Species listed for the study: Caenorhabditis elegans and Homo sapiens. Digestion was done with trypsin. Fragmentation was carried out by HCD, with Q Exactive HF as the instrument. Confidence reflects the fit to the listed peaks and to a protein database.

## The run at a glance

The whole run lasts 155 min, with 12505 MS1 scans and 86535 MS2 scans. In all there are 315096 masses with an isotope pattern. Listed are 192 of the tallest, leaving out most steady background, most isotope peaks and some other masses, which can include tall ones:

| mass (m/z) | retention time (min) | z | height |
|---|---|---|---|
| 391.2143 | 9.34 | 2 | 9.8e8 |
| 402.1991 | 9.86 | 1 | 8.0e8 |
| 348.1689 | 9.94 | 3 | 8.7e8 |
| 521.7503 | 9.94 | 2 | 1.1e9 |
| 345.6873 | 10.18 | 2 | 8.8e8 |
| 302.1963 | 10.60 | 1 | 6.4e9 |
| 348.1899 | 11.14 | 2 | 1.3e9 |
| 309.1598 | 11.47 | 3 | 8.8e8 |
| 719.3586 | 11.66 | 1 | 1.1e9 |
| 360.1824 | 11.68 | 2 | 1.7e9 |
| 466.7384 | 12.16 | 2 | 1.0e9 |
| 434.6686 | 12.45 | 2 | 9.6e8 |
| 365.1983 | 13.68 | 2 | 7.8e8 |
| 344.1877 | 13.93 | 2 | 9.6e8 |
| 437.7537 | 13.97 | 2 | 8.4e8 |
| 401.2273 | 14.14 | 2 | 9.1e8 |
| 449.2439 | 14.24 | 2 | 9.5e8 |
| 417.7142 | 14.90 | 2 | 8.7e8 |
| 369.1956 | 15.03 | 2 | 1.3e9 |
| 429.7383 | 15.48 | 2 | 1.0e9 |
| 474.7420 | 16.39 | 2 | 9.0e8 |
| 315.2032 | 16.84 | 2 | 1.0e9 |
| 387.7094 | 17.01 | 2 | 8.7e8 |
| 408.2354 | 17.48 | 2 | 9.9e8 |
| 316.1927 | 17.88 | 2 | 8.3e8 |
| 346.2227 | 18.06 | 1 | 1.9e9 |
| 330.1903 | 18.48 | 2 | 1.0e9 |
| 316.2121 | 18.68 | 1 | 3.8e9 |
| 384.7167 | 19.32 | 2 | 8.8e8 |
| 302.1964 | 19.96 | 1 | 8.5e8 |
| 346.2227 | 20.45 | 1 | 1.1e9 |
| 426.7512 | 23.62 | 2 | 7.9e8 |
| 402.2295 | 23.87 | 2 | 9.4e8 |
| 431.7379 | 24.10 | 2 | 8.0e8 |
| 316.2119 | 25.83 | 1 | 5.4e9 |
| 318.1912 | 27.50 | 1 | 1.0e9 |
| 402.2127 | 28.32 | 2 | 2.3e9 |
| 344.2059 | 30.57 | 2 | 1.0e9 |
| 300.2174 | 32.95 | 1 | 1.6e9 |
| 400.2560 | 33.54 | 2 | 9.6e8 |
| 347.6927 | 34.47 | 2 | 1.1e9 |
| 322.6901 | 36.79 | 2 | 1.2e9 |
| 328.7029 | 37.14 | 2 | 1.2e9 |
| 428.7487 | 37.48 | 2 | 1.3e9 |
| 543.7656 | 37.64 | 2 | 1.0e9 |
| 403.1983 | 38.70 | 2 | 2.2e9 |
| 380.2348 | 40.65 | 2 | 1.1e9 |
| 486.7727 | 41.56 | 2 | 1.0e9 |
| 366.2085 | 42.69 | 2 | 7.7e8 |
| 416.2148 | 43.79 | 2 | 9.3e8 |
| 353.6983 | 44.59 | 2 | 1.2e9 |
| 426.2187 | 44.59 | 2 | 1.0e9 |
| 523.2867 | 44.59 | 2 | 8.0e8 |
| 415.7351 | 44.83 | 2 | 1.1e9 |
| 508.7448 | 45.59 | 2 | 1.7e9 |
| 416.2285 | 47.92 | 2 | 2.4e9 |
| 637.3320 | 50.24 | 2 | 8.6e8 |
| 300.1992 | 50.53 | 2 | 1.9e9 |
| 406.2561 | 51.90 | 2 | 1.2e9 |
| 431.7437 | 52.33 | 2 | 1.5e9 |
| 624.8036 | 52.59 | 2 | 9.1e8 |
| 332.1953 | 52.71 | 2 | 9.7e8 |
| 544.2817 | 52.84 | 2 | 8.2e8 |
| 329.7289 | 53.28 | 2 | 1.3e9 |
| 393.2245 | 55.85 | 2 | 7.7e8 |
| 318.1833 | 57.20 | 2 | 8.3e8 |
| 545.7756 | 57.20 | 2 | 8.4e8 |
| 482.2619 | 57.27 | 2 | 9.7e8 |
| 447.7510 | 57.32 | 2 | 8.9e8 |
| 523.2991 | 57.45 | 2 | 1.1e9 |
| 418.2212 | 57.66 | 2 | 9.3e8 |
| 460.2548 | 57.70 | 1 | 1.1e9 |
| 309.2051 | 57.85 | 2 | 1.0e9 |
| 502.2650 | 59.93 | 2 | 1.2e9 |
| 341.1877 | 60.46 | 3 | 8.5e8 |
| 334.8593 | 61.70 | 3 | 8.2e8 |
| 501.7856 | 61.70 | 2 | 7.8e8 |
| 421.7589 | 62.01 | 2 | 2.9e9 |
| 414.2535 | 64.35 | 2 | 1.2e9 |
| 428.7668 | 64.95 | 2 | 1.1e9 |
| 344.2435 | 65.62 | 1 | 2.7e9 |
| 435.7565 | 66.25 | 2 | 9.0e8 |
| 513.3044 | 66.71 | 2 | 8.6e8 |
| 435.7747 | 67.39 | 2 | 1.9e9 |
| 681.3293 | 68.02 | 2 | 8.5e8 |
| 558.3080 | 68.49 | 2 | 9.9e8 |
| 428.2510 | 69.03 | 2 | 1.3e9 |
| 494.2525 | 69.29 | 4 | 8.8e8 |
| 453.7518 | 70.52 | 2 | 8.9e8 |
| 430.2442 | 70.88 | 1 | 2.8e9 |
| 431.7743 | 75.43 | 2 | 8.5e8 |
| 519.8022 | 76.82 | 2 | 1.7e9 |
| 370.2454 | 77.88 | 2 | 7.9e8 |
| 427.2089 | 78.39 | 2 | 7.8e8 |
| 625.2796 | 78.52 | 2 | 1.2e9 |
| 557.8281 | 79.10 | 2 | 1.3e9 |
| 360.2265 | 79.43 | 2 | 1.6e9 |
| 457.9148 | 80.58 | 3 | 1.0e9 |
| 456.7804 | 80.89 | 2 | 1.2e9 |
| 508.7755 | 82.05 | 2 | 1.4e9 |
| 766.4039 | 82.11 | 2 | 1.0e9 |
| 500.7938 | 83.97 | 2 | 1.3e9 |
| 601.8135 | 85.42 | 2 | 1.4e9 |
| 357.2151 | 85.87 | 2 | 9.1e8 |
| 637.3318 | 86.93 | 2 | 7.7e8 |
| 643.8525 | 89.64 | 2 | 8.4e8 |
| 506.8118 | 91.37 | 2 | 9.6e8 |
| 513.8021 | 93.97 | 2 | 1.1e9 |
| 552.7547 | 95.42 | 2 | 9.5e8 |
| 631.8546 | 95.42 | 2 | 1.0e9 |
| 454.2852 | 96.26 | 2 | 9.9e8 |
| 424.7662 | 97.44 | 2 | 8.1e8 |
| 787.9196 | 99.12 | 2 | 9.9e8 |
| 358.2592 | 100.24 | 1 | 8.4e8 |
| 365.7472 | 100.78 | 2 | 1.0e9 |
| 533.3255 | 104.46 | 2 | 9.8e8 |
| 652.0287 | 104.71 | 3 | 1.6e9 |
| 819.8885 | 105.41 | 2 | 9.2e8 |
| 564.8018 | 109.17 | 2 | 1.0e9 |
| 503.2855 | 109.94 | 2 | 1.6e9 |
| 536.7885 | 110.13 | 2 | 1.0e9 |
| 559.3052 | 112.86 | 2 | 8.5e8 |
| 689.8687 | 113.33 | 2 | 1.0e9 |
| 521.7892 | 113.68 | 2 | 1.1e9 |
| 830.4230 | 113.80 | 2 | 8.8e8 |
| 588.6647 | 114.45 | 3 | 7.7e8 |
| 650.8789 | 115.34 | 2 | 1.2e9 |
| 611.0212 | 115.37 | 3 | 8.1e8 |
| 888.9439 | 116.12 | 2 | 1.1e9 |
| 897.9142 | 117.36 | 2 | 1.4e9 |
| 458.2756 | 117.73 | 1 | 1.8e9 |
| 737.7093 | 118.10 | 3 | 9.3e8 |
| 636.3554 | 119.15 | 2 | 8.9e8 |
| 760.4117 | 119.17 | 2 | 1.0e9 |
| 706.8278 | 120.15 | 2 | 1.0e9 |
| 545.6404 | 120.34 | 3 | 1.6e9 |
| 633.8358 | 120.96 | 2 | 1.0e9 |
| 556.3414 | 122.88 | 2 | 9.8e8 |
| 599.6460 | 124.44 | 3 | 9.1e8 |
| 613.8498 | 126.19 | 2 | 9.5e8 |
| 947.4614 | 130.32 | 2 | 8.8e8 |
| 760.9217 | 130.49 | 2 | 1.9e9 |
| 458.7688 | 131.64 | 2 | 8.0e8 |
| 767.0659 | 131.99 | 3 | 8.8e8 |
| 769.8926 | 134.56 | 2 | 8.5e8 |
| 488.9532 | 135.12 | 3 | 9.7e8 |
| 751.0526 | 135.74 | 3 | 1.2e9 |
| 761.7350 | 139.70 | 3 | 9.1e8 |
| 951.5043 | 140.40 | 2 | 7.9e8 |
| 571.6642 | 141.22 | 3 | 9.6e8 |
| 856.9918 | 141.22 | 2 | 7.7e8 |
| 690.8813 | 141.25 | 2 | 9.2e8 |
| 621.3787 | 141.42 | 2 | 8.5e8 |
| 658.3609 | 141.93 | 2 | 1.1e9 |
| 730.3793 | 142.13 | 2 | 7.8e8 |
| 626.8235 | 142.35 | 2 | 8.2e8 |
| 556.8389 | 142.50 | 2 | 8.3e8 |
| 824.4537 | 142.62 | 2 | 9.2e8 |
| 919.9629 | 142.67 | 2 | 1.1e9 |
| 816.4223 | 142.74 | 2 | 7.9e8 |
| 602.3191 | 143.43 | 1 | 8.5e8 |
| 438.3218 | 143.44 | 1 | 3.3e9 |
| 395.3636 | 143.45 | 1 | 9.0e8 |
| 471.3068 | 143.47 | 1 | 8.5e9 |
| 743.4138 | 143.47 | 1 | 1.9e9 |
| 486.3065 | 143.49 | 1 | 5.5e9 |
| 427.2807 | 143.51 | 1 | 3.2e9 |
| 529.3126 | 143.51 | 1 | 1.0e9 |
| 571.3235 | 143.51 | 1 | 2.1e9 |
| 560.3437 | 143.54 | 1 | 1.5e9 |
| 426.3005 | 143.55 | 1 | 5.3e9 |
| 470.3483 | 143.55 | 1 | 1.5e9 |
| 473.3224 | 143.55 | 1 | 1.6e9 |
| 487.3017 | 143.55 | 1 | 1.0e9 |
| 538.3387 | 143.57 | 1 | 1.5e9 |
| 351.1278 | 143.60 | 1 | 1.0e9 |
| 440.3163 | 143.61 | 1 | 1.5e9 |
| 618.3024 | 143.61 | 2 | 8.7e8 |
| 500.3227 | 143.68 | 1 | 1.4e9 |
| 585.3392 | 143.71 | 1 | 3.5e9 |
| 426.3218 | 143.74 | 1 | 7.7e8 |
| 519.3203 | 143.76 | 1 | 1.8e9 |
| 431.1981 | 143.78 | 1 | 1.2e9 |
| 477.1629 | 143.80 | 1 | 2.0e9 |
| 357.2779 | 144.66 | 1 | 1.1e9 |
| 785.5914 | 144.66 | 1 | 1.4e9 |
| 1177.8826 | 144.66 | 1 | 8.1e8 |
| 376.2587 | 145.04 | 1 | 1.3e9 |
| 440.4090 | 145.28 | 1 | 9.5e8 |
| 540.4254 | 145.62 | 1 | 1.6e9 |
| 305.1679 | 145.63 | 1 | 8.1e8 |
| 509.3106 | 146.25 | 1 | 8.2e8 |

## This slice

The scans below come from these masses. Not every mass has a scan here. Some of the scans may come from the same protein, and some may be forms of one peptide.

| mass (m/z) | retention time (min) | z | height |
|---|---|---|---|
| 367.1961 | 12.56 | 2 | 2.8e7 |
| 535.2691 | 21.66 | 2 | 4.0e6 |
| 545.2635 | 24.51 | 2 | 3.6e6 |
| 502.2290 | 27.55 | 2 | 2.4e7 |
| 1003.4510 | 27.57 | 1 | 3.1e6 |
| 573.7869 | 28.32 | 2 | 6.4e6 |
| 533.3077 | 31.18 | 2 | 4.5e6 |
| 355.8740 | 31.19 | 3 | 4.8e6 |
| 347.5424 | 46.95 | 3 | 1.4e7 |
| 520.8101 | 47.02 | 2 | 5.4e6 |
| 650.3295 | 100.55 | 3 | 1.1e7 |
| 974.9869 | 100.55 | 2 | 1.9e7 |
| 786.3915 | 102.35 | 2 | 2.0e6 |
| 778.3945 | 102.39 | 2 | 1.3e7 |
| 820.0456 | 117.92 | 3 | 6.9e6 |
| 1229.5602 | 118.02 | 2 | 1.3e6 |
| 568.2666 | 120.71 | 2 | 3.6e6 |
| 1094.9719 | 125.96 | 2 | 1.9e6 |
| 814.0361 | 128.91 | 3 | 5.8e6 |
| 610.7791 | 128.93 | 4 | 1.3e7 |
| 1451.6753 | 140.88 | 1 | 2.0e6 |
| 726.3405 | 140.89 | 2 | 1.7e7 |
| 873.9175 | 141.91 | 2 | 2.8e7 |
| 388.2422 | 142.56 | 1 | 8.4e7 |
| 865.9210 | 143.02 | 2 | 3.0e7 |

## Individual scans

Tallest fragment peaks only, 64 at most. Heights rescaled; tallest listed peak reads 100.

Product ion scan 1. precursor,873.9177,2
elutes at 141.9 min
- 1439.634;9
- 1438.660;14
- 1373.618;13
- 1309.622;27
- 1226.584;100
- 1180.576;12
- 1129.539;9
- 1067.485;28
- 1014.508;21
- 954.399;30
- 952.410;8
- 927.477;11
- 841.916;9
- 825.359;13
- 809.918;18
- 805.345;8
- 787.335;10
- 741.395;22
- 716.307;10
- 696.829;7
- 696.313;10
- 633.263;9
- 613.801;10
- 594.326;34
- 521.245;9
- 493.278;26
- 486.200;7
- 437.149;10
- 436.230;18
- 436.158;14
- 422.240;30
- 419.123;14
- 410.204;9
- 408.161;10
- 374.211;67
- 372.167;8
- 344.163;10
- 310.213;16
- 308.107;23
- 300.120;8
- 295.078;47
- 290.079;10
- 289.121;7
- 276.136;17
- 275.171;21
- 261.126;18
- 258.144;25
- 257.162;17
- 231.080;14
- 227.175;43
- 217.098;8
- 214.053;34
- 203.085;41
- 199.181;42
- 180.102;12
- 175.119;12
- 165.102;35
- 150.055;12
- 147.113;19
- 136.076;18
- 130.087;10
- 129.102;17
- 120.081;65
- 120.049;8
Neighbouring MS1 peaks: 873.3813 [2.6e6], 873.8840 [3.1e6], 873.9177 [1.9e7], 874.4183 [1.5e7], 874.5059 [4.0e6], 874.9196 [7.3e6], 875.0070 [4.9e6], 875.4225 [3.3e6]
Identified fragments:
1226.584: y10
374.211: b3
120.081: immonium F
295.078: internal-M(+15.99)M(+15.99)
227.175: b2
199.181: a2
594.326: y5
422.240: y3
1309.622: y11-CH4SO
493.278: y4
258.144: y2-NH3
741.395: y6
275.171: y2
1014.508: y8
147.113: y1
261.126: internal-LM(+15.99)
257.162: y2-H2O
276.136: internal-FQ
129.102: y1-H2O
310.213: b3-CH4SO
1373.618: y11
927.477: y7
408.161: internal-LM(+15.99)M(+15.99)
130.087: y1-NH3
613.801: y10++
1129.539: y9
841.916: precursor-CH4SO++
633.263: internal-PDSWF
521.245: b4
300.120: internal-PDS
486.200: internal-PDSW
Top hit: LLM(+15.99)M(+15.99)PDSWFTAFQK (99%)

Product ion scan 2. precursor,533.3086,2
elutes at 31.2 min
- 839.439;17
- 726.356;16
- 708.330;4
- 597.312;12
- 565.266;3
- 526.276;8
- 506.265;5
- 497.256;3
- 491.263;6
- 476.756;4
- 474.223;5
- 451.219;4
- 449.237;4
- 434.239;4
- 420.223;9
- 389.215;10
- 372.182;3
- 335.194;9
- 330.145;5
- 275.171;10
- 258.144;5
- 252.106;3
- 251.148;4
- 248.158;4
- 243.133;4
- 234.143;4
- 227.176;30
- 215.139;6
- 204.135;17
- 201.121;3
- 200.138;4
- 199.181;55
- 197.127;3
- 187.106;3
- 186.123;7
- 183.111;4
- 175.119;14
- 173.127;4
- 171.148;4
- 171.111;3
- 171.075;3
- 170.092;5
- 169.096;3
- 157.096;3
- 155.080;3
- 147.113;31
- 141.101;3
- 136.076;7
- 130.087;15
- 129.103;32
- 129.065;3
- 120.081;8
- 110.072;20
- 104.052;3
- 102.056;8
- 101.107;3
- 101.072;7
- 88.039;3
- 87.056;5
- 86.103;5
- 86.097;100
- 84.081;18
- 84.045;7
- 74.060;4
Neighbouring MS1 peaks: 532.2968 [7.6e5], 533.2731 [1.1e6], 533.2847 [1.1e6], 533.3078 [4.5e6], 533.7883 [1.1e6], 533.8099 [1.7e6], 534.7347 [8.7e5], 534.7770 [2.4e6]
Identified fragments:
86.097: immonium L/I
199.181: a2
129.103: y1-H2O
147.113: y1
227.176: b2
110.072: immonium H
84.081: immonium K-NH3
839.439: y7
726.356: y6
130.087: y1-NH3
597.312: y5
389.215: y3
275.171: y2
420.223: y7++
526.276: y4
102.056: immonium E
101.072: immonium Q
84.045: immonium E-H2O
215.139: internal-IE-CO
258.144: y2-NH3
87.056: immonium N
243.133: internal-IE
101.107: immonium K
Top hit: LLIEAHNQK (99%)

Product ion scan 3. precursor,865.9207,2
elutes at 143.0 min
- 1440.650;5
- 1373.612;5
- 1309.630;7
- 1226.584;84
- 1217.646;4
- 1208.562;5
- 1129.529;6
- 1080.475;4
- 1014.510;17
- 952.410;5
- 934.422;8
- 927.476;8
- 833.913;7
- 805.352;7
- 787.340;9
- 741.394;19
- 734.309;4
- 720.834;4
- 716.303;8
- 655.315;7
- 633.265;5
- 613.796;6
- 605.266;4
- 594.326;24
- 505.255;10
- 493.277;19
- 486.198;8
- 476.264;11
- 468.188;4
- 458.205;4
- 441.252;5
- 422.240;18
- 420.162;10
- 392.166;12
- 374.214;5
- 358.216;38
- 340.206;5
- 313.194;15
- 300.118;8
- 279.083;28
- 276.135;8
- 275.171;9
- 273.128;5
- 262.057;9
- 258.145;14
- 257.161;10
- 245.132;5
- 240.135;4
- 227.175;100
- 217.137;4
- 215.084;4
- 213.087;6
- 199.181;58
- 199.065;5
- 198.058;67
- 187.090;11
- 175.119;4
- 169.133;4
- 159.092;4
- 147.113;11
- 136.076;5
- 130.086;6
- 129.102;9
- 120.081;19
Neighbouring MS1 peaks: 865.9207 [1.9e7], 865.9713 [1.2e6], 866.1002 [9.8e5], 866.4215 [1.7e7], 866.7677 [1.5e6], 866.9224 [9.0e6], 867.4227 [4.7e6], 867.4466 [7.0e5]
Compared with scan 1, the neutral mass is about 15.99 Da lighter. Recurring here: that scan's y5, y6, y7, y8, y9, y10, y10++ and y11. Moved by the same mass: that scan's b3 to 358.216, b4 to 505.255.
Identified fragments:
227.175: b2
1226.584: y10
199.181: a2
358.216: b3
279.083: internal-MM(+15.99)
594.326: y5
493.277: y4
120.081: immonium F
741.394: y6
422.240: y3
1014.510: y8
258.145: y2-NH3
392.166: internal-LMM(+15.99)
147.113: y1
505.255: b4
257.161: y2-H2O
129.102: y1-H2O
275.171: y2
300.118: internal-PDS
927.476: y7
276.135: internal-FQ
486.198: internal-PDSW
833.913: precursor-CH4SO++
1309.630: y11-CH4SO
130.086: y1-NH3
213.087: internal-PD
613.796: y10++
1129.529: y9
340.206: b3-H2O
245.132: internal-LM
633.265: internal-PDSWF
1373.612: y11
441.252: b4-CH4SO
217.137: internal-LM-CO
159.092: immonium W
Top hit: LLMM(+15.99)PDSWFTAFQK (99%)

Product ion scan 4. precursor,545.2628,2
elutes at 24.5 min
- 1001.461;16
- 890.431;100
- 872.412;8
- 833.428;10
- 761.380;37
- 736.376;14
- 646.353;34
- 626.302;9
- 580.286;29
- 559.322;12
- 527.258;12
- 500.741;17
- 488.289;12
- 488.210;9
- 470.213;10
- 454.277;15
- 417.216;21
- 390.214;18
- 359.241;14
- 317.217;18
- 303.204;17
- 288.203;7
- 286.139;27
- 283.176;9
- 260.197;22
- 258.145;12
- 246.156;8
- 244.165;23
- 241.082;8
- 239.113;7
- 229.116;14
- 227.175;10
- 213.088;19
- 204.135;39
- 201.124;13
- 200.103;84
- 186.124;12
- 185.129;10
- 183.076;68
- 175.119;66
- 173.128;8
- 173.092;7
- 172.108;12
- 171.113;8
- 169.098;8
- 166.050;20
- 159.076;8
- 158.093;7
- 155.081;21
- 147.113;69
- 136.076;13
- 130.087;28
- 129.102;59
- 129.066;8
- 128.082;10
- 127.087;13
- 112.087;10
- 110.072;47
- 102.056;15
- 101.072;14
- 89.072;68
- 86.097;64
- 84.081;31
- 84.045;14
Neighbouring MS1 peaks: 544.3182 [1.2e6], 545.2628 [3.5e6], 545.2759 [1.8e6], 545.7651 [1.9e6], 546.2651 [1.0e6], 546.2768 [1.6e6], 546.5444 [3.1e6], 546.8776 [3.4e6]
Identified fragments:
890.431: y8
200.103: b2
183.076: b2-NH3
175.119: y1
86.097: immonium L/I
761.380: y7
646.353: y6
500.741: y9-H2O++
1001.461: y9-NH3
102.056: immonium E
101.072: immonium Q
359.241: y3
84.045: immonium E-H2O
559.322: y5
488.289: y4
172.108: a2
112.087: immonium R-NH3
872.412: y8-H2O
246.156: y2
158.093: y1-NH3
Top hit: AQEDSAELAR (99%)

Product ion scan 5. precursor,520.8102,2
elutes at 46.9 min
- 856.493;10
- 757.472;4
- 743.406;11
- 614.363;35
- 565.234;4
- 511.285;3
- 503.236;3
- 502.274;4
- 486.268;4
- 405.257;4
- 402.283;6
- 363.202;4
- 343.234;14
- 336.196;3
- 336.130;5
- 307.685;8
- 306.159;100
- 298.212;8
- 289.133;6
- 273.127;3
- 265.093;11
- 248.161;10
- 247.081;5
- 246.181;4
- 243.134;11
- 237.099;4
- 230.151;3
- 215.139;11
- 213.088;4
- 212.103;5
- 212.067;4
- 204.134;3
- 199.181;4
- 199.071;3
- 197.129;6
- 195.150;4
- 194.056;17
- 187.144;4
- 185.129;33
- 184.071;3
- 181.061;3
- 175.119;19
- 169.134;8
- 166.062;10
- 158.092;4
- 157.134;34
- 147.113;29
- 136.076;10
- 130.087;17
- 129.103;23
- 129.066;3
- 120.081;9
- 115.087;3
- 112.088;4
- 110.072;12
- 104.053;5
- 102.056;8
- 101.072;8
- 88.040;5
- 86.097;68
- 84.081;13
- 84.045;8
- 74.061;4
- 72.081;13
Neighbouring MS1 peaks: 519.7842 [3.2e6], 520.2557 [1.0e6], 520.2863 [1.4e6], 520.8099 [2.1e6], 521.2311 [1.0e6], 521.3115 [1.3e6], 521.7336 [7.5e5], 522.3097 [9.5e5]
Identified fragments:
86.097: immonium L/I
614.363: y5
157.134: a2
185.129: b2
147.113: y1
129.103: y1-H2O
130.087: y1-NH3
72.081: immonium V
84.081: immonium K-NH3
743.406: y6
856.493: y7
102.056: immonium E
307.685: y5++
298.212: b3
84.045: immonium E-H2O
402.283: y3
88.040: immonium D
363.202: y6-H2O++
246.181: y2
112.088: immonium R-NH3
Top hit: ALLEPDRVK (98%)

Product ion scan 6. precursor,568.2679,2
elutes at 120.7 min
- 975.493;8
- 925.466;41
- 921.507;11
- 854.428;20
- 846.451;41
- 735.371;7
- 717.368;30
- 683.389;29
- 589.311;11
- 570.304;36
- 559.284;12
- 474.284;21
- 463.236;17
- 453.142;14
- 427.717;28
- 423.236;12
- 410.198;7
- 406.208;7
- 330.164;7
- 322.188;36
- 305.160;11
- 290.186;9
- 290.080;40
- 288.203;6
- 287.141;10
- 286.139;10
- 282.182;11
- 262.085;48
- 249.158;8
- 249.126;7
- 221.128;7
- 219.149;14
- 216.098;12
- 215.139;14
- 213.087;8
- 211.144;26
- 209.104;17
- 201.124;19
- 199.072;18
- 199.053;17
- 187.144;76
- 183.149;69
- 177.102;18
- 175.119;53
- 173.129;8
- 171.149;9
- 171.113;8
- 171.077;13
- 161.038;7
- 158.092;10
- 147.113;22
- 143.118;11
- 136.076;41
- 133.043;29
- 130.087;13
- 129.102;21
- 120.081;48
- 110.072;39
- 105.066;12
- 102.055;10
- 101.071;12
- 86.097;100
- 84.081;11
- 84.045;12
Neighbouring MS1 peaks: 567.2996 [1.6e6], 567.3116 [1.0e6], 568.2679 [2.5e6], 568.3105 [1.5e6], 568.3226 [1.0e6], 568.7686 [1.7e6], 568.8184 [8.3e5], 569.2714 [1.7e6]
Identified fragments:
86.097: immonium L/I
175.119: y1
120.081: immonium F
262.085: a2
136.076: immonium Y
846.451: y6
290.080: b2
322.188: y2
570.304: y4
133.043: a1
683.389: y5
453.142: b3
84.045: immonium E-H2O
423.236: y3
305.160: y2-NH3
102.055: immonium E
158.092: y1-NH3
975.493: y7
406.208: y3-NH3
Top hit: C(+57.02)EYLFTFR (99%)

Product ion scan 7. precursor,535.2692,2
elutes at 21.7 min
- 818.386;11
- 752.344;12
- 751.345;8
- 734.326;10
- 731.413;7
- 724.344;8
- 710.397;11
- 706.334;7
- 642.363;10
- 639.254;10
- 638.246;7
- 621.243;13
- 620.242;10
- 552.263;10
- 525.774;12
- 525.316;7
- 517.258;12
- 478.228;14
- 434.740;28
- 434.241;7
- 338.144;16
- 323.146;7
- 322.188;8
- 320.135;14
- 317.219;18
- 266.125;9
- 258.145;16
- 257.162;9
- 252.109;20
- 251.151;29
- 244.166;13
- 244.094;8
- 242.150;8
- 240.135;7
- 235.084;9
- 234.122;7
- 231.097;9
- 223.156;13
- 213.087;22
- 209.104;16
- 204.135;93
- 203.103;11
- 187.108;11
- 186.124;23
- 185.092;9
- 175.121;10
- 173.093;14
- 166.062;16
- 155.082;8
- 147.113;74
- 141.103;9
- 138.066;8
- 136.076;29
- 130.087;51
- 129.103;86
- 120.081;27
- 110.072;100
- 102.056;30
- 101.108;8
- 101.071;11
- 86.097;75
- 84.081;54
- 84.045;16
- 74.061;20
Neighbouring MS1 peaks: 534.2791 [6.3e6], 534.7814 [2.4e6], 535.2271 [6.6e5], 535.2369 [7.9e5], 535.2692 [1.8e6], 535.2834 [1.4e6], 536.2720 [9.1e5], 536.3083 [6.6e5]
Identified fragments:
110.072: immonium H
129.103: y1-H2O
86.097: immonium L/I
147.113: y1
84.081: immonium K-NH3
130.087: y1-NH3
102.056: a1
213.087: b2-H2O
74.061: immonium T
258.145: y2-NH3
84.045: immonium E-H2O
101.071: immonium Q
710.397: y6
203.103: a2
231.097: b2
257.162: y2-H2O
322.188: internal-AHL
101.108: immonium K
323.146: internal-NAH
525.316: y4
Top hit: (+42.01)-STENAHLQK (98%)

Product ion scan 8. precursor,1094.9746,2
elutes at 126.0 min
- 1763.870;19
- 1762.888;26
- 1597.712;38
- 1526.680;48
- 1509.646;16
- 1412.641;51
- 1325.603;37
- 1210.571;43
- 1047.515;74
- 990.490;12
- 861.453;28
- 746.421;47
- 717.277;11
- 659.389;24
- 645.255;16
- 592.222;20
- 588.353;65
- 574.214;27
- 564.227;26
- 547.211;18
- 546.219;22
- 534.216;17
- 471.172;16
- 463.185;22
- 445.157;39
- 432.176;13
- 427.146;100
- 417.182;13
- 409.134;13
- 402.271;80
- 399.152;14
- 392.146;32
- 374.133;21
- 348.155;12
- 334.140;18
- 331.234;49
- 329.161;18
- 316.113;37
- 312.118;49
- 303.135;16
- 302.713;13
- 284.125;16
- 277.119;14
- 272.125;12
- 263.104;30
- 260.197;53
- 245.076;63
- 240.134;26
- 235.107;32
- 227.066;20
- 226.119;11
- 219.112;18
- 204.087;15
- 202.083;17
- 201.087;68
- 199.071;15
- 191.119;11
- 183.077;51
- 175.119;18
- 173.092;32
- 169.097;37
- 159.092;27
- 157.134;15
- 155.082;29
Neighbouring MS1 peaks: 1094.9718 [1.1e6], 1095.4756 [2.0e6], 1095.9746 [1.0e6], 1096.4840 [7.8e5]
Identified fragments:
427.146: b4-H2O
402.271: y4
1047.515: y10
201.087: b2
588.353: y5
245.076: internal-ED
260.197: y2
1412.641: y13
183.077: b2-H2O
312.118: b3-H2O
331.234: y3
1526.680: y14
746.421: y7
1210.571: y11
445.157: b4
1597.712: y15
1325.603: y12
316.113: internal-AED
173.092: a2
235.107: internal-DF-CO
392.146: internal-EDF
263.104: internal-DF
861.453: y8
159.092: immonium W
574.214: b5-H2O
564.227: a5
659.389: y6
463.185: internal-AEDF
374.133: internal-EDF-H2O
227.066: internal-ED-H2O
592.222: b5
334.140: internal-DFA
329.161: internal-AWA
219.112: internal-FA
202.083: internal-NS
1509.646: y14-NH3
645.255: b6-H2O
990.490: y9
191.119: internal-FA-CO
Top hit: EAEDFANSDYGEDSAWAALK (99%)

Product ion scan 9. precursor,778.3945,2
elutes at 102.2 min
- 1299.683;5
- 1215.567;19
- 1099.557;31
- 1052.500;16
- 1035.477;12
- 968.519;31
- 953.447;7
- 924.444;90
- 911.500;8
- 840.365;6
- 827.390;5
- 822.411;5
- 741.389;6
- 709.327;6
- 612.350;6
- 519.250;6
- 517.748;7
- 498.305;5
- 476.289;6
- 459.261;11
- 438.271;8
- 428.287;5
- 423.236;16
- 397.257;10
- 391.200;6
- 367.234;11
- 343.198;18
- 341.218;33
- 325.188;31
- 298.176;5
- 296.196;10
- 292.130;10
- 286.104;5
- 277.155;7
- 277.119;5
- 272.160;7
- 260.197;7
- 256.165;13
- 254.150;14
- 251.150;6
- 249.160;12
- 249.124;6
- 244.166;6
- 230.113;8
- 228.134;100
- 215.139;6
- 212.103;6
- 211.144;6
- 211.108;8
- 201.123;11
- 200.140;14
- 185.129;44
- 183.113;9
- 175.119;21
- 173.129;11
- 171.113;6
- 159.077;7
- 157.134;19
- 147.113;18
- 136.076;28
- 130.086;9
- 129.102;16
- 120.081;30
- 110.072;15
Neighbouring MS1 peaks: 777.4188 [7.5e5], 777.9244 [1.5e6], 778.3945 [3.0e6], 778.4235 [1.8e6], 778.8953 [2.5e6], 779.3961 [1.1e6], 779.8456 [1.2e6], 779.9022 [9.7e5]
Identified fragments:
228.134: b2
924.444: y8
341.218: b3
120.081: immonium F
136.076: immonium Y
175.119: y1
1215.567: y10
423.236: y3
1052.500: y9
200.140: a2
1035.477: y9-NH3
249.160: internal-LY-CO
292.130: internal-YQ
211.108: b2-NH3
277.155: internal-LY
517.748: y9-H2O++
391.200: internal-NLY
249.124: internal-TF
827.390: y7
Top hit: LNLYQPSTTDTFR (99%)

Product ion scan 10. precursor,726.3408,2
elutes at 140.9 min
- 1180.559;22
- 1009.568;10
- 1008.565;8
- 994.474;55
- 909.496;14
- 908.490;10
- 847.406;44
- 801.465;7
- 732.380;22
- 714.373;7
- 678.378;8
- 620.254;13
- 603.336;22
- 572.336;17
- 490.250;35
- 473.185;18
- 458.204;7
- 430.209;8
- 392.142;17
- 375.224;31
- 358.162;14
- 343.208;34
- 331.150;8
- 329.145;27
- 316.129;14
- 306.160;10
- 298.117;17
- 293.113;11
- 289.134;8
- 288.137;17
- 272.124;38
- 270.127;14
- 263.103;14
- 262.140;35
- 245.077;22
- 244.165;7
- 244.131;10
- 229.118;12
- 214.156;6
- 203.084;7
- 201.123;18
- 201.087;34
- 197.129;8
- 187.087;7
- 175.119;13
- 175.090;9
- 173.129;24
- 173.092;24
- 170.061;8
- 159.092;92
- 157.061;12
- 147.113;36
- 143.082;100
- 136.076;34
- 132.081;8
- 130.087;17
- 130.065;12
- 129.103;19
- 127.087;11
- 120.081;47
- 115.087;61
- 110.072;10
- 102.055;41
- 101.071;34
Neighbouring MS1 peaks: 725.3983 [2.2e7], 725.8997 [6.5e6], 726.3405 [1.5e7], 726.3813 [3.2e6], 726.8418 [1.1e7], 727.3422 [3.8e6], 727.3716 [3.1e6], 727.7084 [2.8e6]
Identified fragments:
143.082: b2
159.092: immonium W
115.087: a2
994.474: y8
120.081: immonium F
847.406: y7
102.055: immonium E
272.124: b3
147.113: y1
262.140: y2
490.250: y4
201.087: internal-AE
375.224: y3
173.092: internal-AE-CO
603.336: y5
245.077: internal-DE
1180.559: y9
732.380: y6
129.103: y1-H2O
473.185: internal-DELD
201.123: internal-LD-CO
288.137: internal-EW-CO
130.087: y1-NH3
298.117: internal-EW-H2O
358.162: internal-DEL
316.129: internal-EW
263.103: internal-FD
229.118: internal-LD
244.131: a3
430.209: a4
714.373: y6-H2O
458.204: b4
Top hit: AAEWFDELDLDK (99%)

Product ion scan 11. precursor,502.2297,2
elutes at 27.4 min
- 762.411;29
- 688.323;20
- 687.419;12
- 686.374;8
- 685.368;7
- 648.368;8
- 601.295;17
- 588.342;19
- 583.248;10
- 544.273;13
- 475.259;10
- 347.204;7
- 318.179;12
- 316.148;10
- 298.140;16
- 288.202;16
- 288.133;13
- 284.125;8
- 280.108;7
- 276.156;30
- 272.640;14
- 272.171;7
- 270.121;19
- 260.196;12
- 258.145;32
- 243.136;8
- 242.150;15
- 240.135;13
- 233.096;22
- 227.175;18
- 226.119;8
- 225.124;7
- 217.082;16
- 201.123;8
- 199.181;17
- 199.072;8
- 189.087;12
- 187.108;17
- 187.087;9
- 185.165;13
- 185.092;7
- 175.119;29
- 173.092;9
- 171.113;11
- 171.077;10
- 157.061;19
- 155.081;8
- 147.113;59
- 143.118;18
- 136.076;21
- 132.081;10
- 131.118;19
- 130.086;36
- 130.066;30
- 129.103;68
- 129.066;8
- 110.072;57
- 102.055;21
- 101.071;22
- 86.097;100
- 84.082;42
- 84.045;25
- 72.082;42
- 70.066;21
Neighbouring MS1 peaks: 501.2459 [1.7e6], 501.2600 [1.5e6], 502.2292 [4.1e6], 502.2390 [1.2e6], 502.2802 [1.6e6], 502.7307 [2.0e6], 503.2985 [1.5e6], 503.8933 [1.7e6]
Identified fragments:
129.103: y1-H2O
147.113: y1
84.082: immonium K-NH3
130.086: y1-NH3
84.045: immonium E-H2O
70.066: immonium P
102.055: a1
688.323: y7
601.295: y6
272.640: y5++
288.133: a2
544.273: y5
318.179: y3
Top hit: EWSGPEGNK (85%); alternatively something unlisted (15%)

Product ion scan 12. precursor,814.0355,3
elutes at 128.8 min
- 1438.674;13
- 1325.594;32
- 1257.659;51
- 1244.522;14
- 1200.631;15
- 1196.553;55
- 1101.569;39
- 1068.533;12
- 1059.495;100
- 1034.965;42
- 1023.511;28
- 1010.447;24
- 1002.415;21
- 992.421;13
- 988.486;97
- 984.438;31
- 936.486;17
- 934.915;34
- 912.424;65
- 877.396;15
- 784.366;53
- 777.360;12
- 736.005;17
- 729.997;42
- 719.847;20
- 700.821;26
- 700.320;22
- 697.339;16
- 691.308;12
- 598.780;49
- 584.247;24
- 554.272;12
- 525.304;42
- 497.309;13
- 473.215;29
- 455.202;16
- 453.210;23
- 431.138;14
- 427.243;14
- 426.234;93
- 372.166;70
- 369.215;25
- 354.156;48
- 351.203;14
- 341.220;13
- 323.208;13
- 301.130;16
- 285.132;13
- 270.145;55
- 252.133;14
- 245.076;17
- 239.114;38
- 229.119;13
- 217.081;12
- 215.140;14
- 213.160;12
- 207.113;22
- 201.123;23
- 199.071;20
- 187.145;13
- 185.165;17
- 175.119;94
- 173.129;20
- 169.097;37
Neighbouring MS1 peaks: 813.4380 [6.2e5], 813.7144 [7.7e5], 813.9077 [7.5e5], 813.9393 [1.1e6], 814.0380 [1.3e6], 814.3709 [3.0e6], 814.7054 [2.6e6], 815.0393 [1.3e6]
Identified fragments:
1059.495: y8
175.119: y1
372.166: b3
912.424: y7
1196.553: y9
784.366: y6
598.780: y9++
354.156: b3-H2O
1034.965: y17++
239.114: internal-HT
934.915: y15++
1325.594: y10
984.438: y16++
473.215: b4
584.247: y4
201.123: internal-TV
453.210: y3
207.113: a2
1002.415: b9
719.847: y11++
173.129: internal-TV-CO
736.005: y18+++
245.076: internal-DE
455.202: b4-H2O
697.339: y5
301.130: internal-YH
877.396: y14++
431.138: internal-DEAD
229.119: internal-DL
1438.674: y11
777.360: y12++
217.081: internal-DE-CO
554.272: b5-H2O
691.308: b12++
Top hit: AYHTVDEADLEHFQSLMYDR (99%)

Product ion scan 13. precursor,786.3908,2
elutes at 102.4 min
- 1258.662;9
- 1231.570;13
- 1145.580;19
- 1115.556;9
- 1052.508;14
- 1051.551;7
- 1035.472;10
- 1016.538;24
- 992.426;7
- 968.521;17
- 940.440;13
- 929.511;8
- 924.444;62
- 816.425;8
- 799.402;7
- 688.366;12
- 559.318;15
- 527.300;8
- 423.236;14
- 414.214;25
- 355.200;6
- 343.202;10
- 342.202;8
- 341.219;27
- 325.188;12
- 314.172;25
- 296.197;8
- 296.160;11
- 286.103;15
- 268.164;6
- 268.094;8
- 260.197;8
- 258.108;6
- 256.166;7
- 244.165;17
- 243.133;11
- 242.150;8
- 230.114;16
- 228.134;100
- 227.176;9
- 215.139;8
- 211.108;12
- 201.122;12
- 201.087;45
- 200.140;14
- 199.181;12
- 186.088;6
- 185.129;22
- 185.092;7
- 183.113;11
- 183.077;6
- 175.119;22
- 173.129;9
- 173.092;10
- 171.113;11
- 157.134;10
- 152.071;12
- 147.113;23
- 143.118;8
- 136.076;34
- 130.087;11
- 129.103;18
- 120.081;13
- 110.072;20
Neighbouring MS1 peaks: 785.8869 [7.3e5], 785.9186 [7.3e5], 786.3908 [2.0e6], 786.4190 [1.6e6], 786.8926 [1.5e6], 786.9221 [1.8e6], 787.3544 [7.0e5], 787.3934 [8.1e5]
Identified fragments: nothing assigned
Top hit: unknown

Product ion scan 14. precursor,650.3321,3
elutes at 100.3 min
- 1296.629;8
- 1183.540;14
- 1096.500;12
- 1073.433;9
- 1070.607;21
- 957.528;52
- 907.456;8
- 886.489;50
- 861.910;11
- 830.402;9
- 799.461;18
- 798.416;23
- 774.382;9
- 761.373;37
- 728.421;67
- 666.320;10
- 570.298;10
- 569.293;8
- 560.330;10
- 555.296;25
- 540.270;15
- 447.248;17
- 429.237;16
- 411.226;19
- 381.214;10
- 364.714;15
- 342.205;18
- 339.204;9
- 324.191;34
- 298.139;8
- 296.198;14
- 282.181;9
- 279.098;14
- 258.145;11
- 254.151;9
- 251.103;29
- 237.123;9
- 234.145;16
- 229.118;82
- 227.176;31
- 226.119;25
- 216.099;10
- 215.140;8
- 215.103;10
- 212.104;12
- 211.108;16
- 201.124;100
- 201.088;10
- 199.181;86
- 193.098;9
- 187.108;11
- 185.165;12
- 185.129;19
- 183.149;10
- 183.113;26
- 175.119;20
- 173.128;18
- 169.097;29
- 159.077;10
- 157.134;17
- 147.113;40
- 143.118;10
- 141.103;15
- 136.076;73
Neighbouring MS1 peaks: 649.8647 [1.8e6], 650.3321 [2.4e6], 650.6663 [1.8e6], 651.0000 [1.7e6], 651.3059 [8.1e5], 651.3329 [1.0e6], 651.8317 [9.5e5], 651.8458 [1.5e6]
Identified fragments:
199.181: a2
147.113: y1
761.373: y13++
227.176: b2
411.226: b4-NH3
234.145: y2
296.198: b3-H2O
1183.540: y10
1096.500: y9
861.910: y15++
381.214: y3
339.204: internal-PQL
830.402: y7
1296.629: y11
Top hit: ILSNPQLSHEFSSQFSK (99%)

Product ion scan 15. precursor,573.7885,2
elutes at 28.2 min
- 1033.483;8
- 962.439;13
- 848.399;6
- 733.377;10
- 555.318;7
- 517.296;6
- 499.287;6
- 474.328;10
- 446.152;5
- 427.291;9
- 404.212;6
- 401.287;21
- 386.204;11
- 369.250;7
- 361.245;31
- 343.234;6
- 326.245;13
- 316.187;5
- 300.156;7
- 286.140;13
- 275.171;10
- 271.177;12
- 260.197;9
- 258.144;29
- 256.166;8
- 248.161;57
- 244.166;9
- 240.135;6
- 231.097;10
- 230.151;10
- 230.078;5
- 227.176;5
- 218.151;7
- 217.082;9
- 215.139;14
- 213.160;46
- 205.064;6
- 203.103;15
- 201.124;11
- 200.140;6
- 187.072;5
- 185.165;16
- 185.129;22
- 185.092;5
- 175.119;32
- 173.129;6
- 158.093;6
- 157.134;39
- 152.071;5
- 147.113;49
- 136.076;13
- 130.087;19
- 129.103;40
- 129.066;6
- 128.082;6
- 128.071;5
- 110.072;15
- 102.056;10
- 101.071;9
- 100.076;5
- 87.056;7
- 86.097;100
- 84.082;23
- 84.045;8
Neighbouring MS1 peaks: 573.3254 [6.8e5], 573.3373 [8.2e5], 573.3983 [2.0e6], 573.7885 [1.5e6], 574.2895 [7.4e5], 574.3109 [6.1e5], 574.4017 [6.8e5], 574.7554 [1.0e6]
Identified fragments:
86.097: immonium L/I
147.113: y1
129.103: y1-H2O
157.134: a2
258.144: y2-NH3
84.082: immonium K-NH3
185.129: b2
130.087: y1-NH3
962.439: y8
271.177: a3
386.204: y3-H2O
102.056: immonium E
275.171: y2
733.377: y6
101.071: immonium Q
84.045: immonium E-H2O
1033.483: y9
87.056: immonium N
848.399: y7
499.287: y4-H2O
404.212: y3
517.296: y4
446.152: internal-NDSE
Top hit: LANDSEIEQK (99%)

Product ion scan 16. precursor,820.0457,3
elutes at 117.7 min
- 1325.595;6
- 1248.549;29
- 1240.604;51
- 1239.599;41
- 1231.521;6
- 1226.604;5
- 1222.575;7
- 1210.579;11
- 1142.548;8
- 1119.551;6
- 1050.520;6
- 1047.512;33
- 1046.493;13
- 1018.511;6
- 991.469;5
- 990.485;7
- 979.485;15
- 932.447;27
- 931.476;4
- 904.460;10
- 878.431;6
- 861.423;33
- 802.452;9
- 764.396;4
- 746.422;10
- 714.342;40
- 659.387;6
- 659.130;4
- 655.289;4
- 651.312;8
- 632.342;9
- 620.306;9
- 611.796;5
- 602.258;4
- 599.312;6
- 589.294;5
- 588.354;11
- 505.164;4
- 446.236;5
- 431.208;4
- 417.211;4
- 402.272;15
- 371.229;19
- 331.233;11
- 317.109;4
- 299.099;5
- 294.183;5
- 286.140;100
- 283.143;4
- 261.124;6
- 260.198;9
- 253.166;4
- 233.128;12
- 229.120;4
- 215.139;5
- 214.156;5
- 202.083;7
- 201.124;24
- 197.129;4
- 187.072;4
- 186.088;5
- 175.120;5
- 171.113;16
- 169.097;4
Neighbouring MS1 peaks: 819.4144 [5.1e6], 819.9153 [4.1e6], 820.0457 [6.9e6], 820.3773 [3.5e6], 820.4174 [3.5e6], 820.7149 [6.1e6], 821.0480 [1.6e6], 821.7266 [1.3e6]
Against scan 8, this peptide measures about 269.18 Da heavier. Shared peaks include scan 8's y4, y5, y6, y7, y9, y10, y11 and y12. Moved by the same mass: scan 8's b4 to 714.342 (b6 here).
Identified fragments:
714.342: b6
861.423: b7
1047.512: y10
1248.549: b11
932.447: b8
402.272: y4
1046.493: b9
1210.579: y11
588.354: y5
331.233: y3
746.422: y7
260.198: y2
990.485: y9
599.312: b5
1231.521: b11-NH3
659.387: y6
1325.595: y12
299.099: internal-NSD-H2O
317.109: internal-NSD
431.208: b7++
253.166: b2-NH3
Top hit: IREAEDFANSDYGEDSAWAALK (99%)
Likely co-fragmented peptide: VADIPYTNINNEFK [z=2] - b2 171.113, b3 286.140, y2 294.183, y5 651.312, y6 764.396, y7 878.431, y8 979.485, y9 1142.548, y10 1239.599

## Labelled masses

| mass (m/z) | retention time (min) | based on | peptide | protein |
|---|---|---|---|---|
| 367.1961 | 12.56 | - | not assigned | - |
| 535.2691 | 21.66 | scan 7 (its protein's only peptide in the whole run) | (+42.01)-STENAHLQK | akt-2 (rests on one peptide) |
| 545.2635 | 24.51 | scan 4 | AQEDSAELAR | pals-37 |
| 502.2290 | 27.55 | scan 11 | EWSGPEGNK | Glucosidase 2 subunit beta (G5EC87) |
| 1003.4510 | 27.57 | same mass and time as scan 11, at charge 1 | EWSGPEGNK | Glucosidase 2 subunit beta (G5EC87) |
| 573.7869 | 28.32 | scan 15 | LANDSEIEQK | pals-37 |
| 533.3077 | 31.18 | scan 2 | LLIEAHNQK | elpc-3 |
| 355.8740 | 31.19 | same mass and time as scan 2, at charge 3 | LLIEAHNQK | elpc-3 |
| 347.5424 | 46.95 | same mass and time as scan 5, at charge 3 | ALLEPDRVK | Glucosidase 2 subunit beta (G5EC87) |
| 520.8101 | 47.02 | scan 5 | ALLEPDRVK | Glucosidase 2 subunit beta (G5EC87) |
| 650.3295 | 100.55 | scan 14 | ILSNPQLSHEFSSQFSK | pals-37 |
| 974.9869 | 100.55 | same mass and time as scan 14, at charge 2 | ILSNPQLSHEFSSQFSK | pals-37 |
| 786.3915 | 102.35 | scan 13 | not assigned | - |
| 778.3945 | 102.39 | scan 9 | LNLYQPSTTDTFR | Glucosidase 2 subunit beta (G5EC87) |
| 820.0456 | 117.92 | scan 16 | IREAEDFANSDYGEDSAWAALK | Glucosidase 2 subunit beta (G5EC87) |
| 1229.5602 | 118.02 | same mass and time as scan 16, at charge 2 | IREAEDFANSDYGEDSAWAALK | Glucosidase 2 subunit beta (G5EC87) |
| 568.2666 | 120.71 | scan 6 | C(+57.02)EYLFTFR | Glucosidase 2 subunit beta (G5EC87) |
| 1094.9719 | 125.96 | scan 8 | EAEDFANSDYGEDSAWAALK | Glucosidase 2 subunit beta (G5EC87) |
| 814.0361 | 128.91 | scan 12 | AYHTVDEADLEHFQSLMYDR | Glucosidase 2 subunit beta (G5EC87) |
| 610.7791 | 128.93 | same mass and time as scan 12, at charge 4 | AYHTVDEADLEHFQSLMYDR | Glucosidase 2 subunit beta (G5EC87) |
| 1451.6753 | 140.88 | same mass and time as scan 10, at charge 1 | AAEWFDELDLDK | Glucosidase 2 subunit beta (G5EC87) |
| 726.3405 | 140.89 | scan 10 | AAEWFDELDLDK | Glucosidase 2 subunit beta (G5EC87) |
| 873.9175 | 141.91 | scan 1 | LLM(+15.99)M(+15.99)PDSWFTAFQK | asb-1 |
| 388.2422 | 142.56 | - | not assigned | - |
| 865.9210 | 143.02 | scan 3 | LLMM(+15.99)PDSWFTAFQK | asb-1 |

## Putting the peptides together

- Scans 4, 14 and 15: 3 peptides of Protein containing ALS2cr12 (ALS2CR12) signature (pals-37, B6EU63). These scans cover residues 43-59, 333-342 and 409-418 of its 734 residues.
- Scans 5, 6, 8, 9, 10, 11, 12 and 16: 8 peptides of Glucosidase 2 subunit beta (CELE_ZK1307.8, G5EC87). These scans cover residues 35-47, 176-184, 219-230, 260-279, 374-395, 434-442 and 483-490 of its 507 residues.